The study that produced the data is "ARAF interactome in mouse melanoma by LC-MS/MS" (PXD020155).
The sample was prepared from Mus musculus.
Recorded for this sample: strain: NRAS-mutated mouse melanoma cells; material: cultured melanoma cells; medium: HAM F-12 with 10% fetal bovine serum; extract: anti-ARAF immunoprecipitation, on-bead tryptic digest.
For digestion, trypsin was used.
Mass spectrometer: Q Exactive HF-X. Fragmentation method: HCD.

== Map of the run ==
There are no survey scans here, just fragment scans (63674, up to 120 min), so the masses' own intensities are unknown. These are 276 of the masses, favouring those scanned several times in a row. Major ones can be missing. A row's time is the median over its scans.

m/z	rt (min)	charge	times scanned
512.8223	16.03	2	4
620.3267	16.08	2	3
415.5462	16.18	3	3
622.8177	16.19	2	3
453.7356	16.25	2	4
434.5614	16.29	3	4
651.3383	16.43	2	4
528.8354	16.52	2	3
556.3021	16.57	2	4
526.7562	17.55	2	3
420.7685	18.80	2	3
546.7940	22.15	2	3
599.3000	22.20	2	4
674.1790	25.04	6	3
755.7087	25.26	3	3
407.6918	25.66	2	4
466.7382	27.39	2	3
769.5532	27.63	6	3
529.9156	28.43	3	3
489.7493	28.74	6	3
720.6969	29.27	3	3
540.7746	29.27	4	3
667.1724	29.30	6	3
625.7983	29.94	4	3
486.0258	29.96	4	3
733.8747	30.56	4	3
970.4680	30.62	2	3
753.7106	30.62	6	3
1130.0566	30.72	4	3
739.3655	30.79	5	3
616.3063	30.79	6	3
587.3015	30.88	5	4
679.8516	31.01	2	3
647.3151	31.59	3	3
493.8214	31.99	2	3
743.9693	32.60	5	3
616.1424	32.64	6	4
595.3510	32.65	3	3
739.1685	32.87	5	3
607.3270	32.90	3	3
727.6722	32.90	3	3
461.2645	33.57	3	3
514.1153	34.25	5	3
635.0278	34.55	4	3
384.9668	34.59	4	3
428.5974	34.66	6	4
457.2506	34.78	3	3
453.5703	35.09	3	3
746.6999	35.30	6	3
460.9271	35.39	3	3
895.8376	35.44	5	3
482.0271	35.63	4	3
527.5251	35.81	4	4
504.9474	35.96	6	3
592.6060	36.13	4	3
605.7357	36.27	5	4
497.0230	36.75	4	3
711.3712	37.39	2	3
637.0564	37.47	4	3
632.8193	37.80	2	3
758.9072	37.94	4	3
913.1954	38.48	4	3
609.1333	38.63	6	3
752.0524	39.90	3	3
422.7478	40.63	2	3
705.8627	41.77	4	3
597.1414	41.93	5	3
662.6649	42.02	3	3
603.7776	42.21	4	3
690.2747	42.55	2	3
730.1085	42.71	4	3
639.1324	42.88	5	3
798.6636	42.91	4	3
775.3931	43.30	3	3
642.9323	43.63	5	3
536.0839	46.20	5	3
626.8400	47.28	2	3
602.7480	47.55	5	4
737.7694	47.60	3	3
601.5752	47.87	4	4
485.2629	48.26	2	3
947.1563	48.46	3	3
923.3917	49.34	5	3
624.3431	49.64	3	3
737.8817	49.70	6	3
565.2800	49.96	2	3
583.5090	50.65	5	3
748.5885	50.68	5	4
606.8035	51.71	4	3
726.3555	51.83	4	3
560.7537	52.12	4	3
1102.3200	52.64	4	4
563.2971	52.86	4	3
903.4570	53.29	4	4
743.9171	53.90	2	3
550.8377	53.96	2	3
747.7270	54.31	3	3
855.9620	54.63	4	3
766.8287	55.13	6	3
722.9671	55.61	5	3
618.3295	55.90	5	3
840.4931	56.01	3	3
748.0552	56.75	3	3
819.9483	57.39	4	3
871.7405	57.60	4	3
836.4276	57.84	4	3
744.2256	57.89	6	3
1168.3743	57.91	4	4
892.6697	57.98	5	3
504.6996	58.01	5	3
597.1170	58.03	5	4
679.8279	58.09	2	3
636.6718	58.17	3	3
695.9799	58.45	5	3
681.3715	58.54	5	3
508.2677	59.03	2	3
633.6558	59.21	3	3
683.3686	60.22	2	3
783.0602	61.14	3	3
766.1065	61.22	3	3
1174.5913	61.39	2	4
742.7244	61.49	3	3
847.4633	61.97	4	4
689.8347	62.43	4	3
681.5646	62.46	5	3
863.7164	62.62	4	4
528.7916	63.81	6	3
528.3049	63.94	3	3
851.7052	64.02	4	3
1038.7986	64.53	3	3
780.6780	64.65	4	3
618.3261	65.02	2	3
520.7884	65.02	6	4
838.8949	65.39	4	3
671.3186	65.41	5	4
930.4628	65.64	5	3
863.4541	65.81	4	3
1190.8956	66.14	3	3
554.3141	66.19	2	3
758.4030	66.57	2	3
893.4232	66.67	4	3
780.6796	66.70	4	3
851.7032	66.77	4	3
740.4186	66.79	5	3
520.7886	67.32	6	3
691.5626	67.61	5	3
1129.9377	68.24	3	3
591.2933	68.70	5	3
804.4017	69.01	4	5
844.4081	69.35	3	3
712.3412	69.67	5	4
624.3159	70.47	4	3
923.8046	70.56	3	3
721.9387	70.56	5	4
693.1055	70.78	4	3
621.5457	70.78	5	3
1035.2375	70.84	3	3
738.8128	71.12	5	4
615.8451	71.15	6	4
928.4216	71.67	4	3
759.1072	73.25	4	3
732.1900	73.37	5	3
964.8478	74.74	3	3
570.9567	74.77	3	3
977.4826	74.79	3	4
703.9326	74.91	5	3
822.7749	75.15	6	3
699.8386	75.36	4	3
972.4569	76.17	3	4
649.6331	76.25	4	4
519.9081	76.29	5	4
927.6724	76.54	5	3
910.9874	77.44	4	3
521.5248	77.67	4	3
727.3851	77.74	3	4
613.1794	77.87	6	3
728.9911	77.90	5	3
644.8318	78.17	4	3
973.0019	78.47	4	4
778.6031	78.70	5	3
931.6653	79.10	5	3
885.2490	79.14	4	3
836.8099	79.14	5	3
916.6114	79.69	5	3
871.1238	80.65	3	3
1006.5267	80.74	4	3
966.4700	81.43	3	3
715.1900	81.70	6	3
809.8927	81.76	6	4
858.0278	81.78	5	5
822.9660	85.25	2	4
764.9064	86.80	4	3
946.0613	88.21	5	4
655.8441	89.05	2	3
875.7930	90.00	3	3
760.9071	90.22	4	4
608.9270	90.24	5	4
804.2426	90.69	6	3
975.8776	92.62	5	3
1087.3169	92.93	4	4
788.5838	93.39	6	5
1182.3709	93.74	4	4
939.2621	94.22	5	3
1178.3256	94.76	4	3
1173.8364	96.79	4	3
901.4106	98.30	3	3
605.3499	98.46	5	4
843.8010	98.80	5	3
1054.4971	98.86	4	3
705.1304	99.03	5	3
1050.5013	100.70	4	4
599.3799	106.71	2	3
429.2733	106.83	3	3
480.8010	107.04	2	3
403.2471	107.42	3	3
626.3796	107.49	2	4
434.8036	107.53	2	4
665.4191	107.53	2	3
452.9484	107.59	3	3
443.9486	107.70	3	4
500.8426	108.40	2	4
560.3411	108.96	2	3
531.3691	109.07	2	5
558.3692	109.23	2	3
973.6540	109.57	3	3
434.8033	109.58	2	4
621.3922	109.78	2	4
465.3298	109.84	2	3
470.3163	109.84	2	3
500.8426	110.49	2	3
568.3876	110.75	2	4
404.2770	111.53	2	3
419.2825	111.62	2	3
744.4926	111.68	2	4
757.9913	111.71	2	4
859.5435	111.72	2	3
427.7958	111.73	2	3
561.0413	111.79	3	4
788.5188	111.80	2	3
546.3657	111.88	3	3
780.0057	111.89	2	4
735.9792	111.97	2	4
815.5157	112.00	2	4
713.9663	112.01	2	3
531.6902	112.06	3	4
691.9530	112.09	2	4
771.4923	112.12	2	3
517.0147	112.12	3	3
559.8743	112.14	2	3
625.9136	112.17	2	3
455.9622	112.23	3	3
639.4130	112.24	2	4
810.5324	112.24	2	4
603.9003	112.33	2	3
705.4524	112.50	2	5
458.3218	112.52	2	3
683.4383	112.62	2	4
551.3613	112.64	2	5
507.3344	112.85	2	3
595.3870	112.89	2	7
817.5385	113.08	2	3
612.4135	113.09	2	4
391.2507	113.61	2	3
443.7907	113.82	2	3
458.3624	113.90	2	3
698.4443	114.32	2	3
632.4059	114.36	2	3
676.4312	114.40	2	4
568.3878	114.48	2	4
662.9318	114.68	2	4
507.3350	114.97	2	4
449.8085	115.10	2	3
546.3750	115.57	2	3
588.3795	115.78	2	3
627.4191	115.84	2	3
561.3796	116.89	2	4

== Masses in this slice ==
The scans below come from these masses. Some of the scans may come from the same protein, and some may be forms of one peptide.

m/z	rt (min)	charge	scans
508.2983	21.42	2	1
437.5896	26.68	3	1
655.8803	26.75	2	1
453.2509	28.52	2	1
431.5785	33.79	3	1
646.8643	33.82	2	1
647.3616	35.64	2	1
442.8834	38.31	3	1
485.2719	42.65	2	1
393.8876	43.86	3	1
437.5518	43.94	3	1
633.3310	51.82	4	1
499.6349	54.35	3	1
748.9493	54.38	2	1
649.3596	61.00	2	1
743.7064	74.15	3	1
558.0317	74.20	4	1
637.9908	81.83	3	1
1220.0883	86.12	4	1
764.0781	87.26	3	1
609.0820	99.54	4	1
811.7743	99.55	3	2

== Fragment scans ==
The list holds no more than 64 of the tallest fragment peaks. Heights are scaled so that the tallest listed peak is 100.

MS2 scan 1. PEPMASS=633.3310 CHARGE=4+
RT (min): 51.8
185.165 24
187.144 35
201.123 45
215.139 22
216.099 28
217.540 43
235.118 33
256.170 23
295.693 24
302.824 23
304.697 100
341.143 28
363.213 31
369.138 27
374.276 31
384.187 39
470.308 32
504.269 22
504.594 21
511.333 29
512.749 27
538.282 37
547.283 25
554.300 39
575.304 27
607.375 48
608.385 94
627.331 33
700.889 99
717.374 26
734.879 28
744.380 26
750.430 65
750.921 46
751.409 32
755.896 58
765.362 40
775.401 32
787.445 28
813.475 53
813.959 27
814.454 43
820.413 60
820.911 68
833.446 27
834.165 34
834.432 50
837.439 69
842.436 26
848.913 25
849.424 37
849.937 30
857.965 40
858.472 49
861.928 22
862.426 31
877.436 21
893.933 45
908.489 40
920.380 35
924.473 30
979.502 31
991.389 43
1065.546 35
Best match: EEQSQITSQVTGQIGWRREGIK
Match confidence: 60%
Other contenders: none
Labelled peaks:
m/z 700.889: y12²⁺
m/z 750.430: y13²⁺
m/z 858.472: y15²⁺ 13C
m/z 814.454: y14²⁺
m/z 908.489: y16²⁺
m/z 857.965: y15²⁺
m/z 369.138: b3-H2O

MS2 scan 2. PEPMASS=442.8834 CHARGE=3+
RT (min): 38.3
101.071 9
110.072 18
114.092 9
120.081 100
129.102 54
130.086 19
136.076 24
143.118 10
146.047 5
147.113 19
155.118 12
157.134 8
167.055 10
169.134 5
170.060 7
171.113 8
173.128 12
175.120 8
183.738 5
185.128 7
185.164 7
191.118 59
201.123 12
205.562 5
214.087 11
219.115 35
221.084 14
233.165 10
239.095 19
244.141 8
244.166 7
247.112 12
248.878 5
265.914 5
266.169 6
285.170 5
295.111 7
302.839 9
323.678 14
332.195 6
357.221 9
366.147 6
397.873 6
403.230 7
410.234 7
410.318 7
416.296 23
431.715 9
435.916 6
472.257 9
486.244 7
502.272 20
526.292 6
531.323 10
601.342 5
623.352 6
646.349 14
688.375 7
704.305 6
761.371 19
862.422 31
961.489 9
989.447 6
Best match: AFM[+15.9949]VTDDDIRK
Match confidence: 99%
Other contenders: none
Labelled peaks:
m/z 120.081: immonium F
m/z 191.118: a2
m/z 129.102: y1-H2O
m/z 219.115: b2
m/z 862.422: y7
m/z 416.296: y3
m/z 761.371: y6
m/z 130.086: y1-NH3
m/z 147.113: y1
m/z 646.349: y5
m/z 323.678: y5²⁺
m/z 201.123: int. VT
m/z 173.128: int. VT-CO
m/z 247.112: int. M[+15.9949]V
m/z 531.323: y4
m/z 431.715: y7²⁺
m/z 961.489: y8
m/z 295.111: int. FM[+15.9949]
m/z 366.147: b3
m/z 266.169: y4²⁺

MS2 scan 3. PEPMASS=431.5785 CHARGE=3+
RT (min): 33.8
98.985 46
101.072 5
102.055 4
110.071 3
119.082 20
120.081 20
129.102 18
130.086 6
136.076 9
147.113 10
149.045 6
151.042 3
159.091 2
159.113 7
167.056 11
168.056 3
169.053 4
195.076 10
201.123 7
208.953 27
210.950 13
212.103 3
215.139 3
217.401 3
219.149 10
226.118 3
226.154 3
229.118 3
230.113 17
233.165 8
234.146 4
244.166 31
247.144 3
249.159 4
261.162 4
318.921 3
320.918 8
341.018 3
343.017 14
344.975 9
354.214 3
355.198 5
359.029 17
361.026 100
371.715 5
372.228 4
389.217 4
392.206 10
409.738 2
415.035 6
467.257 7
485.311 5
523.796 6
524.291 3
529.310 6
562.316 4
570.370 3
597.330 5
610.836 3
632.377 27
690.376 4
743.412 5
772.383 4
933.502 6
Best match: VFIDKQTNLSK
Match confidence: 90%
Other contenders: none
Labelled peaks:
m/z 120.081: immonium F
m/z 129.102: y1-H2O
m/z 147.113: y1
m/z 219.149: a2
m/z 467.257: y8²⁺
m/z 523.796: y9²⁺
m/z 933.502: y8
m/z 130.086: y1-NH3
m/z 101.072: immonium Q
m/z 597.330: y10²⁺
m/z 234.146: y2
m/z 562.316: y5
m/z 690.376: y6
m/z 247.144: b2
m/z 409.738: y7²⁺

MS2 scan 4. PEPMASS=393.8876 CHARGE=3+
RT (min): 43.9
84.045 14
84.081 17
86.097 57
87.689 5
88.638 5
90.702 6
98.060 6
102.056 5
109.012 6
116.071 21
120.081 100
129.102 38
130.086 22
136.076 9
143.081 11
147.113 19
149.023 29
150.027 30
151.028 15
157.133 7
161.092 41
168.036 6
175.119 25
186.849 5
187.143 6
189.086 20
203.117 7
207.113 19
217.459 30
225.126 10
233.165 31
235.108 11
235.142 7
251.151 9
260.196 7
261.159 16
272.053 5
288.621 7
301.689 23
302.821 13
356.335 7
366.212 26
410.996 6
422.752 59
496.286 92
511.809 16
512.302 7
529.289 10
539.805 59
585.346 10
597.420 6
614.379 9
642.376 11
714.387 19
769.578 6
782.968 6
Best match: TSFLEGTLRR
Match confidence: 99%
Other contenders: none
Labelled peaks:
m/z 120.081: immonium F
m/z 496.286: y8²⁺
m/z 422.752: y7²⁺
m/z 539.805: y9²⁺
m/z 86.097: immonium L/I
m/z 161.092: a2
m/z 233.165: int. FL-CO
m/z 366.212: y6²⁺
m/z 175.119: y1
m/z 301.689: y5²⁺
m/z 189.086: b2
m/z 207.113: int. SF-CO
m/z 714.387: y6-NH3
m/z 261.159: int. FL
m/z 84.045: immonium E-H2O
m/z 235.108: int. SF
m/z 585.346: y5-NH3
m/z 102.056: immonium E

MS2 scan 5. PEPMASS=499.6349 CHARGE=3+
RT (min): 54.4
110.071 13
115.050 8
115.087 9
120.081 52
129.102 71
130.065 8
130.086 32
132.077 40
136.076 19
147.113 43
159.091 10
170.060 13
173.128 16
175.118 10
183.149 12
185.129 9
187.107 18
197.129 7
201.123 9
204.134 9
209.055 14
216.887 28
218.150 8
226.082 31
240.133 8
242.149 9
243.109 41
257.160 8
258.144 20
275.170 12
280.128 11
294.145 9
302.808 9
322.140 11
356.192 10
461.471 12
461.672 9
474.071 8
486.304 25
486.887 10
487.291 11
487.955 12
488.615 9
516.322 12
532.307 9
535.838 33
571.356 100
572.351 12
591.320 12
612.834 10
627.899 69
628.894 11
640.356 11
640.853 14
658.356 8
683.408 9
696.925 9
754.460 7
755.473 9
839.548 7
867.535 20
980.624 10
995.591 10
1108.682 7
Best match: NQLAVLRVAGSLQK
Match confidence: 99%
Other contenders: none
Labelled peaks:
m/z 571.356: y11²⁺
m/z 129.102: y1-H2O
m/z 627.899: y12²⁺
m/z 147.113: y1
m/z 243.109: b2
m/z 535.838: y10²⁺
m/z 130.086: y1-NH3
m/z 226.082: b2-NH3
m/z 486.304: y9²⁺
m/z 258.144: y2-NH3
m/z 275.170: y2
m/z 356.192: b3
m/z 683.408: y13-NH3²⁺
m/z 532.307: y5
m/z 257.160: y2-H2O

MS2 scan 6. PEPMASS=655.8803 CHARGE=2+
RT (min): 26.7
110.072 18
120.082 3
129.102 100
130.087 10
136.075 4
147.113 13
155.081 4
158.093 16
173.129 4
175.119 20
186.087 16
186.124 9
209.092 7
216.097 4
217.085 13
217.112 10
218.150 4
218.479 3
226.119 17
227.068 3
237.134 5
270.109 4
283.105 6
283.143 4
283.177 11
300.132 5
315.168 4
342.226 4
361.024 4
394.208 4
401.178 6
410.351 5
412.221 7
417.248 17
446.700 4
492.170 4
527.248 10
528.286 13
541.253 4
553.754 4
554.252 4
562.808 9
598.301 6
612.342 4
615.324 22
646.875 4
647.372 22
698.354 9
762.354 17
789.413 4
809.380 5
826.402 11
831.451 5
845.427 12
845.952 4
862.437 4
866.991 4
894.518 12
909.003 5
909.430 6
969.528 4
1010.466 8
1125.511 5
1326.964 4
Best match: KGRVLPQDLER
Match confidence: 90%
Other contenders: none
Labelled peaks:
m/z 647.372: precursor-NH3²⁺
m/z 175.119: y1
m/z 417.248: y3
m/z 158.093: y1-NH3
m/z 894.518: b8
m/z 186.124: b2
m/z 969.528: y8
m/z 342.226: b3
m/z 646.875: precursor-H2O²⁺
Likely also present: NANTFM[+15.9949]SPQQR (2+, m/z 655.30): b2 186.087, b3 300.132, b4 401.178, y4 528.286, y5 615.324, y6 762.354, y7 909.430

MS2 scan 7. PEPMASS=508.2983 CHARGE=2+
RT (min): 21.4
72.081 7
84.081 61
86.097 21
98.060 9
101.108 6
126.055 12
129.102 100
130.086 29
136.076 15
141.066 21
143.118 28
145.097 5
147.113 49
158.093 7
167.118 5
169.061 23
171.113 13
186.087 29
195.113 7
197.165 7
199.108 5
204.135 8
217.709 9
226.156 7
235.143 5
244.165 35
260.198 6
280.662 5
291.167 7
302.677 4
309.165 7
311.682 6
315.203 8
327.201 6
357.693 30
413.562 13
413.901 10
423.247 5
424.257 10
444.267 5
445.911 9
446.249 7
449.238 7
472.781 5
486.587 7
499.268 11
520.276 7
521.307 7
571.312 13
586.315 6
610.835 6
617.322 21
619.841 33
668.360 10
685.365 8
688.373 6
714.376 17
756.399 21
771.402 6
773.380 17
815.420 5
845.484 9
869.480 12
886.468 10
Best match: AVSARAEAIK
Match confidence: 99%
Other contenders: none
Labelled peaks:
m/z 129.102: y1-H2O
m/z 84.081: immonium K-NH3
m/z 147.113: y1
m/z 130.086: y1-NH3
m/z 143.118: a2
m/z 756.399: b8
m/z 86.097: immonium L/I
m/z 171.113: b2
m/z 869.480: b9
m/z 845.484: y8
m/z 685.365: b7
m/z 72.081: immonium V
m/z 260.198: y2
m/z 101.108: immonium K
m/z 423.247: y8²⁺
m/z 472.781: y9²⁺
Likely also present: ANPPPTKTPPASASGK (3+, m/z 507.61): b2 186.087, y2 204.135, y3 291.167, y5 449.238, y6 520.276, y7 617.322, y8 714.376

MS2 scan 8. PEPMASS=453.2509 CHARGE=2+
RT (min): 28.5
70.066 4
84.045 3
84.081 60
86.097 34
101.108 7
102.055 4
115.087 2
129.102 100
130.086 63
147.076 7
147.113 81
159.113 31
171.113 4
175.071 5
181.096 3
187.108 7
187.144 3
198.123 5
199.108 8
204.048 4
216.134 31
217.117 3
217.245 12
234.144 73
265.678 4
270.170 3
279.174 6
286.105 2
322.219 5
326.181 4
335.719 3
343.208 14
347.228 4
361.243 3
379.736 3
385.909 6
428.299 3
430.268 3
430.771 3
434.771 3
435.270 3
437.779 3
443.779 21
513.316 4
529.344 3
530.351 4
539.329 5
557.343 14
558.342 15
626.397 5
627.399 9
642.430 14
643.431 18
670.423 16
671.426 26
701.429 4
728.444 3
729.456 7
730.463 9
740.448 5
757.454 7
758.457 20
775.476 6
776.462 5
Best match: not identified
A peptide near this m/z would explain some peaks: SVRITLSK (2+, m/z 452.28): y1 147.113, b2 187.108, y2 234.144, b3 343.208, y3 347.228, b5 557.343, b6 670.423, b7 757.454

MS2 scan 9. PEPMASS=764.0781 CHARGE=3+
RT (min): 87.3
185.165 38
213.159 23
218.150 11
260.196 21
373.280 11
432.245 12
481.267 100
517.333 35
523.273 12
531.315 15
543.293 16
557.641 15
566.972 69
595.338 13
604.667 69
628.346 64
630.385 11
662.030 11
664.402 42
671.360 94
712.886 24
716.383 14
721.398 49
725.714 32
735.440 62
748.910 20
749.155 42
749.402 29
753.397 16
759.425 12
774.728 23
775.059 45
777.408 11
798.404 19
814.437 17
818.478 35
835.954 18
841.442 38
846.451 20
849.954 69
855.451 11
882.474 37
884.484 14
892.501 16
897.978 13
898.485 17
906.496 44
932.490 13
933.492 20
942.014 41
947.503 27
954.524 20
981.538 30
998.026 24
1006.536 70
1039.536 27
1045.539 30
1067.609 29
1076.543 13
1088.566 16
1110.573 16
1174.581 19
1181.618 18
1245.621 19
Best match: IVVDERELLFETSEVVDVAK
Match confidence: 99%
Other contenders: none
Labelled peaks:
m/z 841.442: b7
m/z 185.165: a2
m/z 1067.609: b9
m/z 947.503: y9
m/z 1039.536: y18²⁺
m/z 213.159: b2
m/z 954.524: b8
m/z 846.451: y8
m/z 531.315: y5
m/z 716.383: y13-H2O²⁺
m/z 932.490: y16²⁺
m/z 1076.543: y10
m/z 759.425: y7
m/z 432.245: y4
m/z 630.385: y6
m/z 218.150: y2

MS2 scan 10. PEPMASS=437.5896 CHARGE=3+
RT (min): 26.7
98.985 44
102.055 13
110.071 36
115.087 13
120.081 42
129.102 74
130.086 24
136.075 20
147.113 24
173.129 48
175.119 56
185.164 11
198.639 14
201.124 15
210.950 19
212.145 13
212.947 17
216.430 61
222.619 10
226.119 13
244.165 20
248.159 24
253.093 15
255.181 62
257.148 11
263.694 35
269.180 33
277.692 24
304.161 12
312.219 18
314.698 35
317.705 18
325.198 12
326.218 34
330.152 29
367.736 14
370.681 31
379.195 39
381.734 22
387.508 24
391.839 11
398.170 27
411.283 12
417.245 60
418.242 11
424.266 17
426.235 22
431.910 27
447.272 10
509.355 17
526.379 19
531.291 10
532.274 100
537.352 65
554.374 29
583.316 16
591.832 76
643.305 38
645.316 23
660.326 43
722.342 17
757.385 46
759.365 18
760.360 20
Best match: KGRVLPQDLER
Match confidence: 99%
Other contenders: none
Labelled peaks:
m/z 532.274: y4
m/z 591.832: y10²⁺
m/z 537.352: b5-NH3
m/z 417.245: y3
m/z 175.119: y1
m/z 757.385: y6
m/z 660.326: y5
m/z 379.195: y6²⁺
m/z 643.305: y5-NH3
m/z 326.218: b6²⁺
m/z 269.180: b5-NH3²⁺
m/z 370.681: y6-NH3²⁺
m/z 554.374: b5
m/z 431.910: precursor-NH3³⁺
m/z 277.692: b5²⁺
m/z 381.734: b7-NH3²⁺
m/z 526.379: a5
m/z 317.705: b6-NH3²⁺
m/z 424.266: b4-NH3
m/z 583.316: y10-NH3²⁺
m/z 102.055: immonium E
m/z 226.119: int. PQ
m/z 212.145: b4-H2O²⁺
m/z 304.161: y2
m/z 325.198: b3-NH3

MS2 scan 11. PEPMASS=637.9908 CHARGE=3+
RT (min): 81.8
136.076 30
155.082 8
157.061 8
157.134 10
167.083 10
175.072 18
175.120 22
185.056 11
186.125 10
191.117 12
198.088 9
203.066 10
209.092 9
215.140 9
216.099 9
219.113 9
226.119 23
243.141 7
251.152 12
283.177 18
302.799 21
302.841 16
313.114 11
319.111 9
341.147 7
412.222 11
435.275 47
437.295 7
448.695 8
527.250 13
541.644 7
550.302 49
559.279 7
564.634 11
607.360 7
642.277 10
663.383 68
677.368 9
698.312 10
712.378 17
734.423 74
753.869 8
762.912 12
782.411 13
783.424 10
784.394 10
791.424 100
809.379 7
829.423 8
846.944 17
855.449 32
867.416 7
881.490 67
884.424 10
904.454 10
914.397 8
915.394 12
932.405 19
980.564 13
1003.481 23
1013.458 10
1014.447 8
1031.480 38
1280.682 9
Best match: DSQGTARESVFALDFLR
Match confidence: 99%
Other contenders: none
Labelled peaks:
m/z 791.424: y14²⁺
m/z 734.423: y6
m/z 663.383: y5
m/z 881.490: y7
m/z 550.302: y4
m/z 435.275: y3
m/z 1031.480: b10
m/z 855.449: y15²⁺
m/z 1003.481: a10
m/z 175.120: y1
m/z 932.405: b9
m/z 175.072: a2
m/z 712.378: y12²⁺
m/z 846.944: y15-NH3²⁺
m/z 782.411: y14-H2O²⁺
m/z 980.564: y8
m/z 191.117: int. FA-CO
m/z 762.912: y13²⁺
m/z 915.394: b9-NH3
m/z 313.114: b3-H2O
m/z 185.056: b2-H2O
m/z 203.066: b2
m/z 1013.458: b10-H2O
m/z 698.312: b7-H2O
m/z 216.099: int. SQ
m/z 198.088: int. SQ-H2O
m/z 219.113: int. FA
m/z 914.397: b9-H2O
m/z 1014.447: b10-NH3

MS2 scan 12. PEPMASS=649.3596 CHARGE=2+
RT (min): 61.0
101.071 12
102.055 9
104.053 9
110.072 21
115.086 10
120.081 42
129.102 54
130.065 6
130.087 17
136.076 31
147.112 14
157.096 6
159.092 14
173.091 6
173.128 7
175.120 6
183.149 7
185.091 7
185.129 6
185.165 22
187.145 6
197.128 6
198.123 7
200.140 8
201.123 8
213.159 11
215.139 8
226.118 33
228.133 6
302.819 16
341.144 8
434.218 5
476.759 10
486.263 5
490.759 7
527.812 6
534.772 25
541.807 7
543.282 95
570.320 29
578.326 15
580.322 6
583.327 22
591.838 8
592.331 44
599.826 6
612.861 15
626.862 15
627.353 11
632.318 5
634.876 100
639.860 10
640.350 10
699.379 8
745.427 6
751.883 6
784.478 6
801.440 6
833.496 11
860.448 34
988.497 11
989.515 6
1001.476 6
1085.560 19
Best match: VLPQDLERAGLS
Match confidence: 90%
Other contenders: none
Labelled peaks:
m/z 543.282: y10²⁺
m/z 860.448: y8
m/z 534.772: y10-NH3²⁺
m/z 185.165: a2
m/z 1085.560: y10
m/z 101.071: immonium Q
m/z 988.497: y9
m/z 213.159: b2
m/z 640.350: precursor-H2O²⁺
m/z 102.055: immonium E
m/z 341.144: int. PQD
m/z 201.123: y2-H2O
m/z 745.427: y7
m/z 599.826: y11²⁺
m/z 486.263: y5-NH3

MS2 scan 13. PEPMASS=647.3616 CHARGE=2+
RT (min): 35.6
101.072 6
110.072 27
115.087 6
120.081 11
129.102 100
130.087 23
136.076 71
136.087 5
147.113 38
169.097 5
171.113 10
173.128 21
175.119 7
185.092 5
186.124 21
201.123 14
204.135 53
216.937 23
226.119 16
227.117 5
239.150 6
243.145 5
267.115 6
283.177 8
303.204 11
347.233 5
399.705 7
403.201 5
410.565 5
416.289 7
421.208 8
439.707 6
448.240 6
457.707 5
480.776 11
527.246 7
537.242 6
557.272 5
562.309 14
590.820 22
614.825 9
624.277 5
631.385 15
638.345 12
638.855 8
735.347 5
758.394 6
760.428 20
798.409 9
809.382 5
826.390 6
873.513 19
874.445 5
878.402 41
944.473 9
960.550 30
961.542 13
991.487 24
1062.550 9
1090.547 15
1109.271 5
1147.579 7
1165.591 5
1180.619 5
Best match: LGYSLEQRTVK
Match confidence: 99%
Other contenders: none
Labelled peaks:
m/z 129.102: y1-H2O
m/z 136.076: immonium Y
m/z 147.113: y1
m/z 960.550: y8
m/z 130.087: y1-NH3
m/z 590.820: y10²⁺
m/z 760.428: y6
m/z 873.513: y7
m/z 631.385: y5
m/z 562.309: y9²⁺
m/z 480.776: y8²⁺
m/z 171.113: b2
m/z 638.855: precursor-NH3²⁺
m/z 421.208: b4
m/z 101.072: immonium Q
m/z 1180.619: y10
m/z 403.201: b4-H2O
m/z 347.233: y3

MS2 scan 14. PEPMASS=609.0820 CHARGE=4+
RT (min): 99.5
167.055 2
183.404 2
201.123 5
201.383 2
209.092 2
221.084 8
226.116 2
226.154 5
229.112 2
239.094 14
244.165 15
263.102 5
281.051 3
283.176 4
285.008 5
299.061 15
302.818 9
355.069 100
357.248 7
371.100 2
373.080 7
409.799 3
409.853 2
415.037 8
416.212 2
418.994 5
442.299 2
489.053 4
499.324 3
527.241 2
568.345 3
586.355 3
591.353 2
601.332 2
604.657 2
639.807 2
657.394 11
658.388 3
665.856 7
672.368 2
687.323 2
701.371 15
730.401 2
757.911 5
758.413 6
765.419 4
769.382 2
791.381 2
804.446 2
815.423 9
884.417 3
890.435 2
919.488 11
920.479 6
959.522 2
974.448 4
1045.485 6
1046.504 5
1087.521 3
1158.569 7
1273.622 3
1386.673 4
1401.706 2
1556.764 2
Best match: KLSGLSAFDIAEELVRTMDLPK
Match confidence: 99%
Other contenders: none
Labelled peaks:
m/z 244.165: y2
m/z 701.371: y12²⁺
m/z 919.488: b9
m/z 657.394: b7
m/z 815.423: y14²⁺
m/z 665.856: y11²⁺
m/z 357.248: y3
m/z 758.413: y13²⁺ 13C
m/z 226.154: y2-H2O
m/z 757.911: y13²⁺
m/z 499.324: b5
m/z 568.345: b6-H2O
m/z 586.355: b6
m/z 601.332: y10²⁺
m/z 804.446: b8
m/z 959.522: y8

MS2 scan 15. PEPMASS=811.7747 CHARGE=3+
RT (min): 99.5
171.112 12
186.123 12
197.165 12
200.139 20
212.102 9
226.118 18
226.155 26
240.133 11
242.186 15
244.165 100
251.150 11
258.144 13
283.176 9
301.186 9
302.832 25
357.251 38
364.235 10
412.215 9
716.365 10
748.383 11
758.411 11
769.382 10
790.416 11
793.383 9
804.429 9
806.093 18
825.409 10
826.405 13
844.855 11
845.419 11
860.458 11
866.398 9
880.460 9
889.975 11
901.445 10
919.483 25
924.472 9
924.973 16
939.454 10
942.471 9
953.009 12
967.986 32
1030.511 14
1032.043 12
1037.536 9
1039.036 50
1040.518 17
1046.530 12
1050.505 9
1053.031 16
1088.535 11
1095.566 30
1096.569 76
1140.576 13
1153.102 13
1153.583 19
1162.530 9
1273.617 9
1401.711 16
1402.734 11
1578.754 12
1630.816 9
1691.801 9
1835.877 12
Same neutral mass as scan 14, at another charge and at about the same time. Recurring here: that scan's b9, y2 and y3.
Best match: KLSGLSAFDIAEELVRTMDLPK
Match confidence: 90%
Other contenders: none
Labelled peaks:
m/z 244.165: y2
m/z 1096.569: y20²⁺
m/z 1039.036: b19²⁺
m/z 357.251: y3
m/z 967.986: y17²⁺
m/z 1095.566: b20²⁺
m/z 226.155: y2-H2O
m/z 919.483: b9
m/z 806.093: precursor-NH3³⁺
m/z 924.973: y16²⁺ 13C
m/z 1401.711: y12
m/z 1053.031: y19²⁺
m/z 242.186: b2
m/z 1030.511: b19-NH3²⁺
m/z 1153.102: y21²⁺
m/z 258.144: int. LSG
m/z 171.112: int. GL
m/z 860.458: y7
m/z 240.133: int. LSG-H2O
m/z 924.472: y16²⁺
m/z 880.460: y15-NH3²⁺

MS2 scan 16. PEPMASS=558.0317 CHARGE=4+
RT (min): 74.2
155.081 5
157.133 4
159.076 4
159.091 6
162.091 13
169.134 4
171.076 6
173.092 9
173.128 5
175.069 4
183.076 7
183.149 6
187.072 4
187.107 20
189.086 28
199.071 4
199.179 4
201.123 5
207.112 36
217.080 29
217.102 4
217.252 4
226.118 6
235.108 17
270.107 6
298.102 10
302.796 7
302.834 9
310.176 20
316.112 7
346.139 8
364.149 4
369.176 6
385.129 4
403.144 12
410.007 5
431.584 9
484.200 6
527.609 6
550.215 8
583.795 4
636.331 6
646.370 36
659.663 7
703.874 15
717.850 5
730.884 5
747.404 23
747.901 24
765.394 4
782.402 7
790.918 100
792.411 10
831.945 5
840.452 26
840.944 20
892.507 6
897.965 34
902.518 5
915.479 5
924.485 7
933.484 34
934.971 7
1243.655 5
Best match: FSEADVSSDLRKEVENLYK
Match confidence: 99%
Other contenders: none
Labelled peaks:
m/z 790.918: y13²⁺
m/z 207.112: a2
m/z 646.370: y10²⁺
m/z 897.965: y15²⁺
m/z 933.484: y16²⁺
m/z 217.080: int. SE
m/z 189.086: int. SE-CO
m/z 840.452: y14²⁺
m/z 747.901: y12²⁺ 13C
m/z 747.404: y12²⁺
m/z 187.107: int. VS
m/z 310.176: y2
m/z 235.108: b2
m/z 403.144: int. SEAD
m/z 298.102: int. EAD-H2O
m/z 550.215: b5
m/z 346.139: b3-H2O
m/z 316.112: int. EAD
m/z 924.485: y16-H2O²⁺
m/z 782.402: y13-NH3²⁺
m/z 527.609: y13³⁺
m/z 831.945: y14-NH3²⁺
m/z 364.149: b3
m/z 187.072: int. AD
m/z 159.076: int. AD-CO
m/z 199.071: int. SE-H2O
m/z 175.069: int. SS

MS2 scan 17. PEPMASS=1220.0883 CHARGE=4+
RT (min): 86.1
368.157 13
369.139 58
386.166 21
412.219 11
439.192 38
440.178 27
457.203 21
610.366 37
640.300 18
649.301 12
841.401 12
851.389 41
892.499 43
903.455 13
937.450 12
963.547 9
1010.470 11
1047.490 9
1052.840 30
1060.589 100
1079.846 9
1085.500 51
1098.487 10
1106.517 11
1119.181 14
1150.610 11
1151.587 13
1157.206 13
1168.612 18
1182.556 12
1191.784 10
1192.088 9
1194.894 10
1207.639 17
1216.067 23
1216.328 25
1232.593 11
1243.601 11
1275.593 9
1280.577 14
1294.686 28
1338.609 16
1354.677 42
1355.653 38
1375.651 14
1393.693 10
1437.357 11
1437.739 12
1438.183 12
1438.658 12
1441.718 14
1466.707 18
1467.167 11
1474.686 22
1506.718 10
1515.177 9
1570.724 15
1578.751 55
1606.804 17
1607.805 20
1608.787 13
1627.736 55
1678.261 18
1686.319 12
Best match: no confident match

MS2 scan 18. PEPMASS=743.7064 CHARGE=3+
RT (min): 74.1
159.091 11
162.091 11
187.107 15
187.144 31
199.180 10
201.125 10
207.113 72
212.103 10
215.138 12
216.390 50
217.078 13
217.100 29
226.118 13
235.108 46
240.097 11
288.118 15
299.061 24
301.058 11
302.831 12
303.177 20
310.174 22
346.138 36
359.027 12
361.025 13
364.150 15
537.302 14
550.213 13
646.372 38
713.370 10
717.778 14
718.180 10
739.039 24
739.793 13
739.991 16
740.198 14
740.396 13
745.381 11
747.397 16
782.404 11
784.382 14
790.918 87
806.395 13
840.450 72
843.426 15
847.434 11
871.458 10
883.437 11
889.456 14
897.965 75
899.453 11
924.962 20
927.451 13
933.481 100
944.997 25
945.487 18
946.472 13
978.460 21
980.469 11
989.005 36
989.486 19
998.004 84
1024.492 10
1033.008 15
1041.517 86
Same neutral mass as scan 16, in a different charge state and at about the same time. Recurring here: that scan's b5, y2, y10²⁺, y12²⁺, y13²⁺, y14²⁺, y15²⁺ and y16²⁺.
Best match: FSEADVSSDLRKEVENLYK
Match confidence: 99%
Other contenders: none
Labelled peaks:
m/z 933.481: y16²⁺
m/z 790.918: y13²⁺
m/z 1041.517: y18²⁺
m/z 998.004: y17²⁺
m/z 897.965: y15²⁺
m/z 207.113: a2
m/z 840.450: y14²⁺
m/z 235.108: b2
m/z 646.372: y10²⁺
m/z 346.138: b3-H2O
m/z 989.005: y17-H2O²⁺
m/z 310.174: y2
m/z 924.962: y16-NH3²⁺
m/z 989.486: y17-NH3²⁺
m/z 747.397: y12²⁺
m/z 187.107: int. VS
m/z 288.118: int. SEA
m/z 364.150: b3
m/z 889.456: y15-NH3²⁺
m/z 537.302: y4
m/z 550.213: b5
m/z 782.404: y13-NH3²⁺

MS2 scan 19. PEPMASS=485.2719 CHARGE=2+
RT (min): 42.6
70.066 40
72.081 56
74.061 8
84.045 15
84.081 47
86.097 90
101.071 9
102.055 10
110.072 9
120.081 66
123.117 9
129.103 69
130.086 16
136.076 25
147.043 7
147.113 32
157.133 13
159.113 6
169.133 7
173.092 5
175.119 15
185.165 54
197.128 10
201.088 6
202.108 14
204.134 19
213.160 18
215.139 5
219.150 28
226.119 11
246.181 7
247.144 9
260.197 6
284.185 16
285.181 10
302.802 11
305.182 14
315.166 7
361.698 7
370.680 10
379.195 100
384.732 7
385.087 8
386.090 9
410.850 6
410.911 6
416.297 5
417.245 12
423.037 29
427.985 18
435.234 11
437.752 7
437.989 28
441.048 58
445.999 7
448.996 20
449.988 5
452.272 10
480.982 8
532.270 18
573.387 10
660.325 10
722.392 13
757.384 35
Relative to scan 12, the neutral mass is about 328.18 Da lighter. The peaks in common include that scan's b2. Shifted by that mass, divided by the ion's charge: that scan's y7 to 417.245 (y3 here), y8 to 532.270 (y4 here), y9 to 660.325 (y5 here), y10 to 757.384 (y6 here), y10²⁺ to 379.195 (y6²⁺ here).
Best match: VLPQDLER
Match confidence: 95%
Other contenders: none
Labelled peaks:
m/z 379.195: y6²⁺
m/z 86.097: immonium L/I
m/z 72.081: immonium V
m/z 185.165: a2
m/z 70.066: immonium P
m/z 757.384: y6
m/z 213.160: b2
m/z 532.270: y4
m/z 175.119: y1
m/z 84.045: immonium E-H2O
m/z 417.245: y3
m/z 370.680: y6-NH3²⁺
m/z 660.325: y5
m/z 102.055: immonium E
m/z 101.071: immonium Q

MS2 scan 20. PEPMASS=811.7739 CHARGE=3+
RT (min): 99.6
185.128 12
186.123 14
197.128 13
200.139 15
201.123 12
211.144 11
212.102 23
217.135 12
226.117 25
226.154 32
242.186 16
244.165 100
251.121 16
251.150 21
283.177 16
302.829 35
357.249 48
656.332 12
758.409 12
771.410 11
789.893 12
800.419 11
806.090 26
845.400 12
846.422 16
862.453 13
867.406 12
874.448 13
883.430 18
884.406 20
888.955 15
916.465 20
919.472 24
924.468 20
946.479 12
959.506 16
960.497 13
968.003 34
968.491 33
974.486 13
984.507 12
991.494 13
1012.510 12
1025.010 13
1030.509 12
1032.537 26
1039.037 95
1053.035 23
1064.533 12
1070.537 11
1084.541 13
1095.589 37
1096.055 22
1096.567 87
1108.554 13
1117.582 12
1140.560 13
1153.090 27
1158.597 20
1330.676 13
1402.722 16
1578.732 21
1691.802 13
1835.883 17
Same neutral mass as scan 14, in a different charge state and at about the same time. Recurring here: that scan's b9, y2 and y3.
Best match: KLSGLSAFDIAEELVRTMDLPK
Match confidence: 90%
Other contenders: none
Labelled peaks:
m/z 244.165: y2
m/z 1039.037: b19²⁺
m/z 1096.567: y20²⁺
m/z 357.249: y3
m/z 1095.589: b20²⁺
m/z 968.003: y17²⁺
m/z 226.154: y2-H2O
m/z 1153.090: y21²⁺
m/z 806.090: precursor-NH3³⁺
m/z 919.472: b9
m/z 1053.035: y19²⁺
m/z 924.468: y16²⁺
m/z 242.186: b2
m/z 888.955: y15²⁺
m/z 185.128: int. IA
m/z 201.123: int. LS
m/z 1030.509: b19-NH3²⁺
m/z 211.144: int. LP

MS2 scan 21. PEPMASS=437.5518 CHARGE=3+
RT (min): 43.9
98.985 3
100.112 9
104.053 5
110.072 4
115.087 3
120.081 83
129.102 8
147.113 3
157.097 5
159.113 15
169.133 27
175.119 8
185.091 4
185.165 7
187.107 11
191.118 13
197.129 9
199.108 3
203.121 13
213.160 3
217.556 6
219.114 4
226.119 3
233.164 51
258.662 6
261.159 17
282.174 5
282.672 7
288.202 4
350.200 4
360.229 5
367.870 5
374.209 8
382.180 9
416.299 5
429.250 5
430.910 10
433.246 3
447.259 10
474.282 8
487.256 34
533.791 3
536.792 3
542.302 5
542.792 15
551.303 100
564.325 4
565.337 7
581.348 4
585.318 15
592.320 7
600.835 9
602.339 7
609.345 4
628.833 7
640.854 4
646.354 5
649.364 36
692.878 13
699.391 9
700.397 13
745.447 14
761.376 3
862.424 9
Relative to scan 2, the neutral mass is about 15.99 Da lighter. Recurring here: scan 2's b2, y1, y3, y5, y6 and y7.
Best match: AFMVTDDDIRK
Match confidence: 99%
Other contenders: none
Labelled peaks:
m/z 120.081: immonium F
m/z 191.118: a2
m/z 862.424: y7
m/z 129.102: y1-H2O
m/z 416.299: y3
m/z 104.053: immonium M
m/z 646.354: y5
m/z 219.114: b2
m/z 147.113: y1
m/z 761.376: y6

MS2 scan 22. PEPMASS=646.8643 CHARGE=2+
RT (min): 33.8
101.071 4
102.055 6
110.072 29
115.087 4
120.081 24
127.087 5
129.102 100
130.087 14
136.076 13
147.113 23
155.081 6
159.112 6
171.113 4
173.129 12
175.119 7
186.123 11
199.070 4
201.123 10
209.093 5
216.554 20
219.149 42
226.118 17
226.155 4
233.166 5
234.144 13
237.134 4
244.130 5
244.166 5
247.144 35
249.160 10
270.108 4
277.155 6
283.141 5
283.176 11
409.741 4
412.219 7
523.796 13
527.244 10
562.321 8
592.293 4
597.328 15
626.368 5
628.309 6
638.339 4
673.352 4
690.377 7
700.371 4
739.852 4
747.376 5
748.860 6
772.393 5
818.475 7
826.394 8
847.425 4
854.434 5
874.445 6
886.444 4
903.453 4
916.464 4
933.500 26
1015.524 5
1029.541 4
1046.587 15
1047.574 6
Same neutral mass as scan 3, in a different charge state and at about the same time. The peaks in common include that scan's y1, y2, y5, y6, y7²⁺, y8, y9²⁺ and y10²⁺.
Best match: VFIDKQTNLSK
Match confidence: 99%
Other contenders: none
Labelled peaks:
m/z 129.102: y1-H2O
m/z 219.149: a2
m/z 247.144: b2
m/z 933.500: y8
m/z 120.081: immonium F
m/z 147.113: y1
m/z 1046.587: y9
m/z 597.328: y10²⁺
m/z 130.087: y1-NH3
m/z 234.144: y2
m/z 523.796: y9²⁺
m/z 562.321: y5
m/z 818.475: y7
m/z 690.377: y6
m/z 409.741: y7²⁺
m/z 673.352: y6-NH3
m/z 101.071: immonium Q

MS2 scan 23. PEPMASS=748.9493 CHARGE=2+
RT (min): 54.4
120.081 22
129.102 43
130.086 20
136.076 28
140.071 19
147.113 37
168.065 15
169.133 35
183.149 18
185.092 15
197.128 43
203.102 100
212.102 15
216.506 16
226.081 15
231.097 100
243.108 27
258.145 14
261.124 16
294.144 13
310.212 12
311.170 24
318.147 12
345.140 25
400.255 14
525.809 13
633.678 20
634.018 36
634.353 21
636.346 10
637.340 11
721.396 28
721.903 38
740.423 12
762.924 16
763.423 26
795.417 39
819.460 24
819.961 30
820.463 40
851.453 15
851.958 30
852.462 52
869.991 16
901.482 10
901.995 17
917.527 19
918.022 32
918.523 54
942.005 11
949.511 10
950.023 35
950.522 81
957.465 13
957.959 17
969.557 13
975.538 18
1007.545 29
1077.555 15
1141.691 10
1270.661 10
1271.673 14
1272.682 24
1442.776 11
Best match: NQLAVLRVAGSLQK
Match confidence: 60%
Other contenders: none
Labelled peaks:
m/z 129.102: y1-H2O
m/z 147.113: y1
m/z 243.108: b2
m/z 130.086: y1-NH3
m/z 226.081: b2-NH3
m/z 258.145: y2-NH3
m/z 740.423: precursor-NH3²⁺
m/z 1141.691: y11

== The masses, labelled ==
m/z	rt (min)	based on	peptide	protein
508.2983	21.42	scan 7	AVSARAEAIK	Rpl29
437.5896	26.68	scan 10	KGRVLPQDLER	Surf6
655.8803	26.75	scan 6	KGRVLPQDLER	Surf6
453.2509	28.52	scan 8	unknown	-
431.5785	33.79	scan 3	VFIDKQTNLSK	Celf1 (or a close relative)
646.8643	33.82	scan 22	VFIDKQTNLSK	Celf1 (or a close relative)
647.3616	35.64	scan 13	LGYSLEQRTVK	Hpf1
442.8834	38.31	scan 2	AFM[+15.9949]VTDDDIRK	Mbd3
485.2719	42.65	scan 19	VLPQDLER	Surf6
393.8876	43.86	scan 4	TSFLEGTLRR	Myo10
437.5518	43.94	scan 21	AFMVTDDDIRK	Mbd3
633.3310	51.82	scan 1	EEQSQITSQVTGQIGWRREGIK (uncertain)	Ap2m1, if the peptide is right
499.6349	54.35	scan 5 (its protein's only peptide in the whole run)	NQLAVLRVAGSLQK	Chmp3 (rests on one peptide)
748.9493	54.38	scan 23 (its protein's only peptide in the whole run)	NQLAVLRVAGSLQK (uncertain)	Chmp3, if the peptide is right (rests on one peptide)
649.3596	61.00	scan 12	VLPQDLERAGLS	Surf6
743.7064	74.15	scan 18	FSEADVSSDLRKEVENLYK	Hpf1
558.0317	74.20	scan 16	FSEADVSSDLRKEVENLYK	Hpf1
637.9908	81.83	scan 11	DSQGTARESVFALDFLR	Surf6
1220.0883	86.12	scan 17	unknown	-
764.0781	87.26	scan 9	IVVDERELLFETSEVVDVAK	Myo10
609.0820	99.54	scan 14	KLSGLSAFDIAEELVRTMDLPK	Mbd3
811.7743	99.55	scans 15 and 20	KLSGLSAFDIAEELVRTMDLPK	Mbd3

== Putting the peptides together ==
- Scans 2, 14, 15, 20 and 21: 2 peptides of Methyl-CpG-binding domain protein 3 (Mbd3, Q9Z2D8). These scans cover residues 142-163 and 217-227 of its 285 residues.
- Scans 4 and 9: 2 peptides of Unconventional myosin-X (Myo10, F8VQB6). These scans cover residues 1886-1895 and 2016-2035 of its 2062 residues.
- Scans 6, 10, 11, 12 and 19: 4 peptides of Surfeit locus protein 6 (Surf6, P70279). These scans cover residues 100-116 and 341-355 of its 355 residues.
- Scans 13, 16 and 18: 2 peptides of Histone PARylation factor 1 (Hpf1, Q8CFE2). These scans cover residues 28-46 and 199-209 of its 346 residues.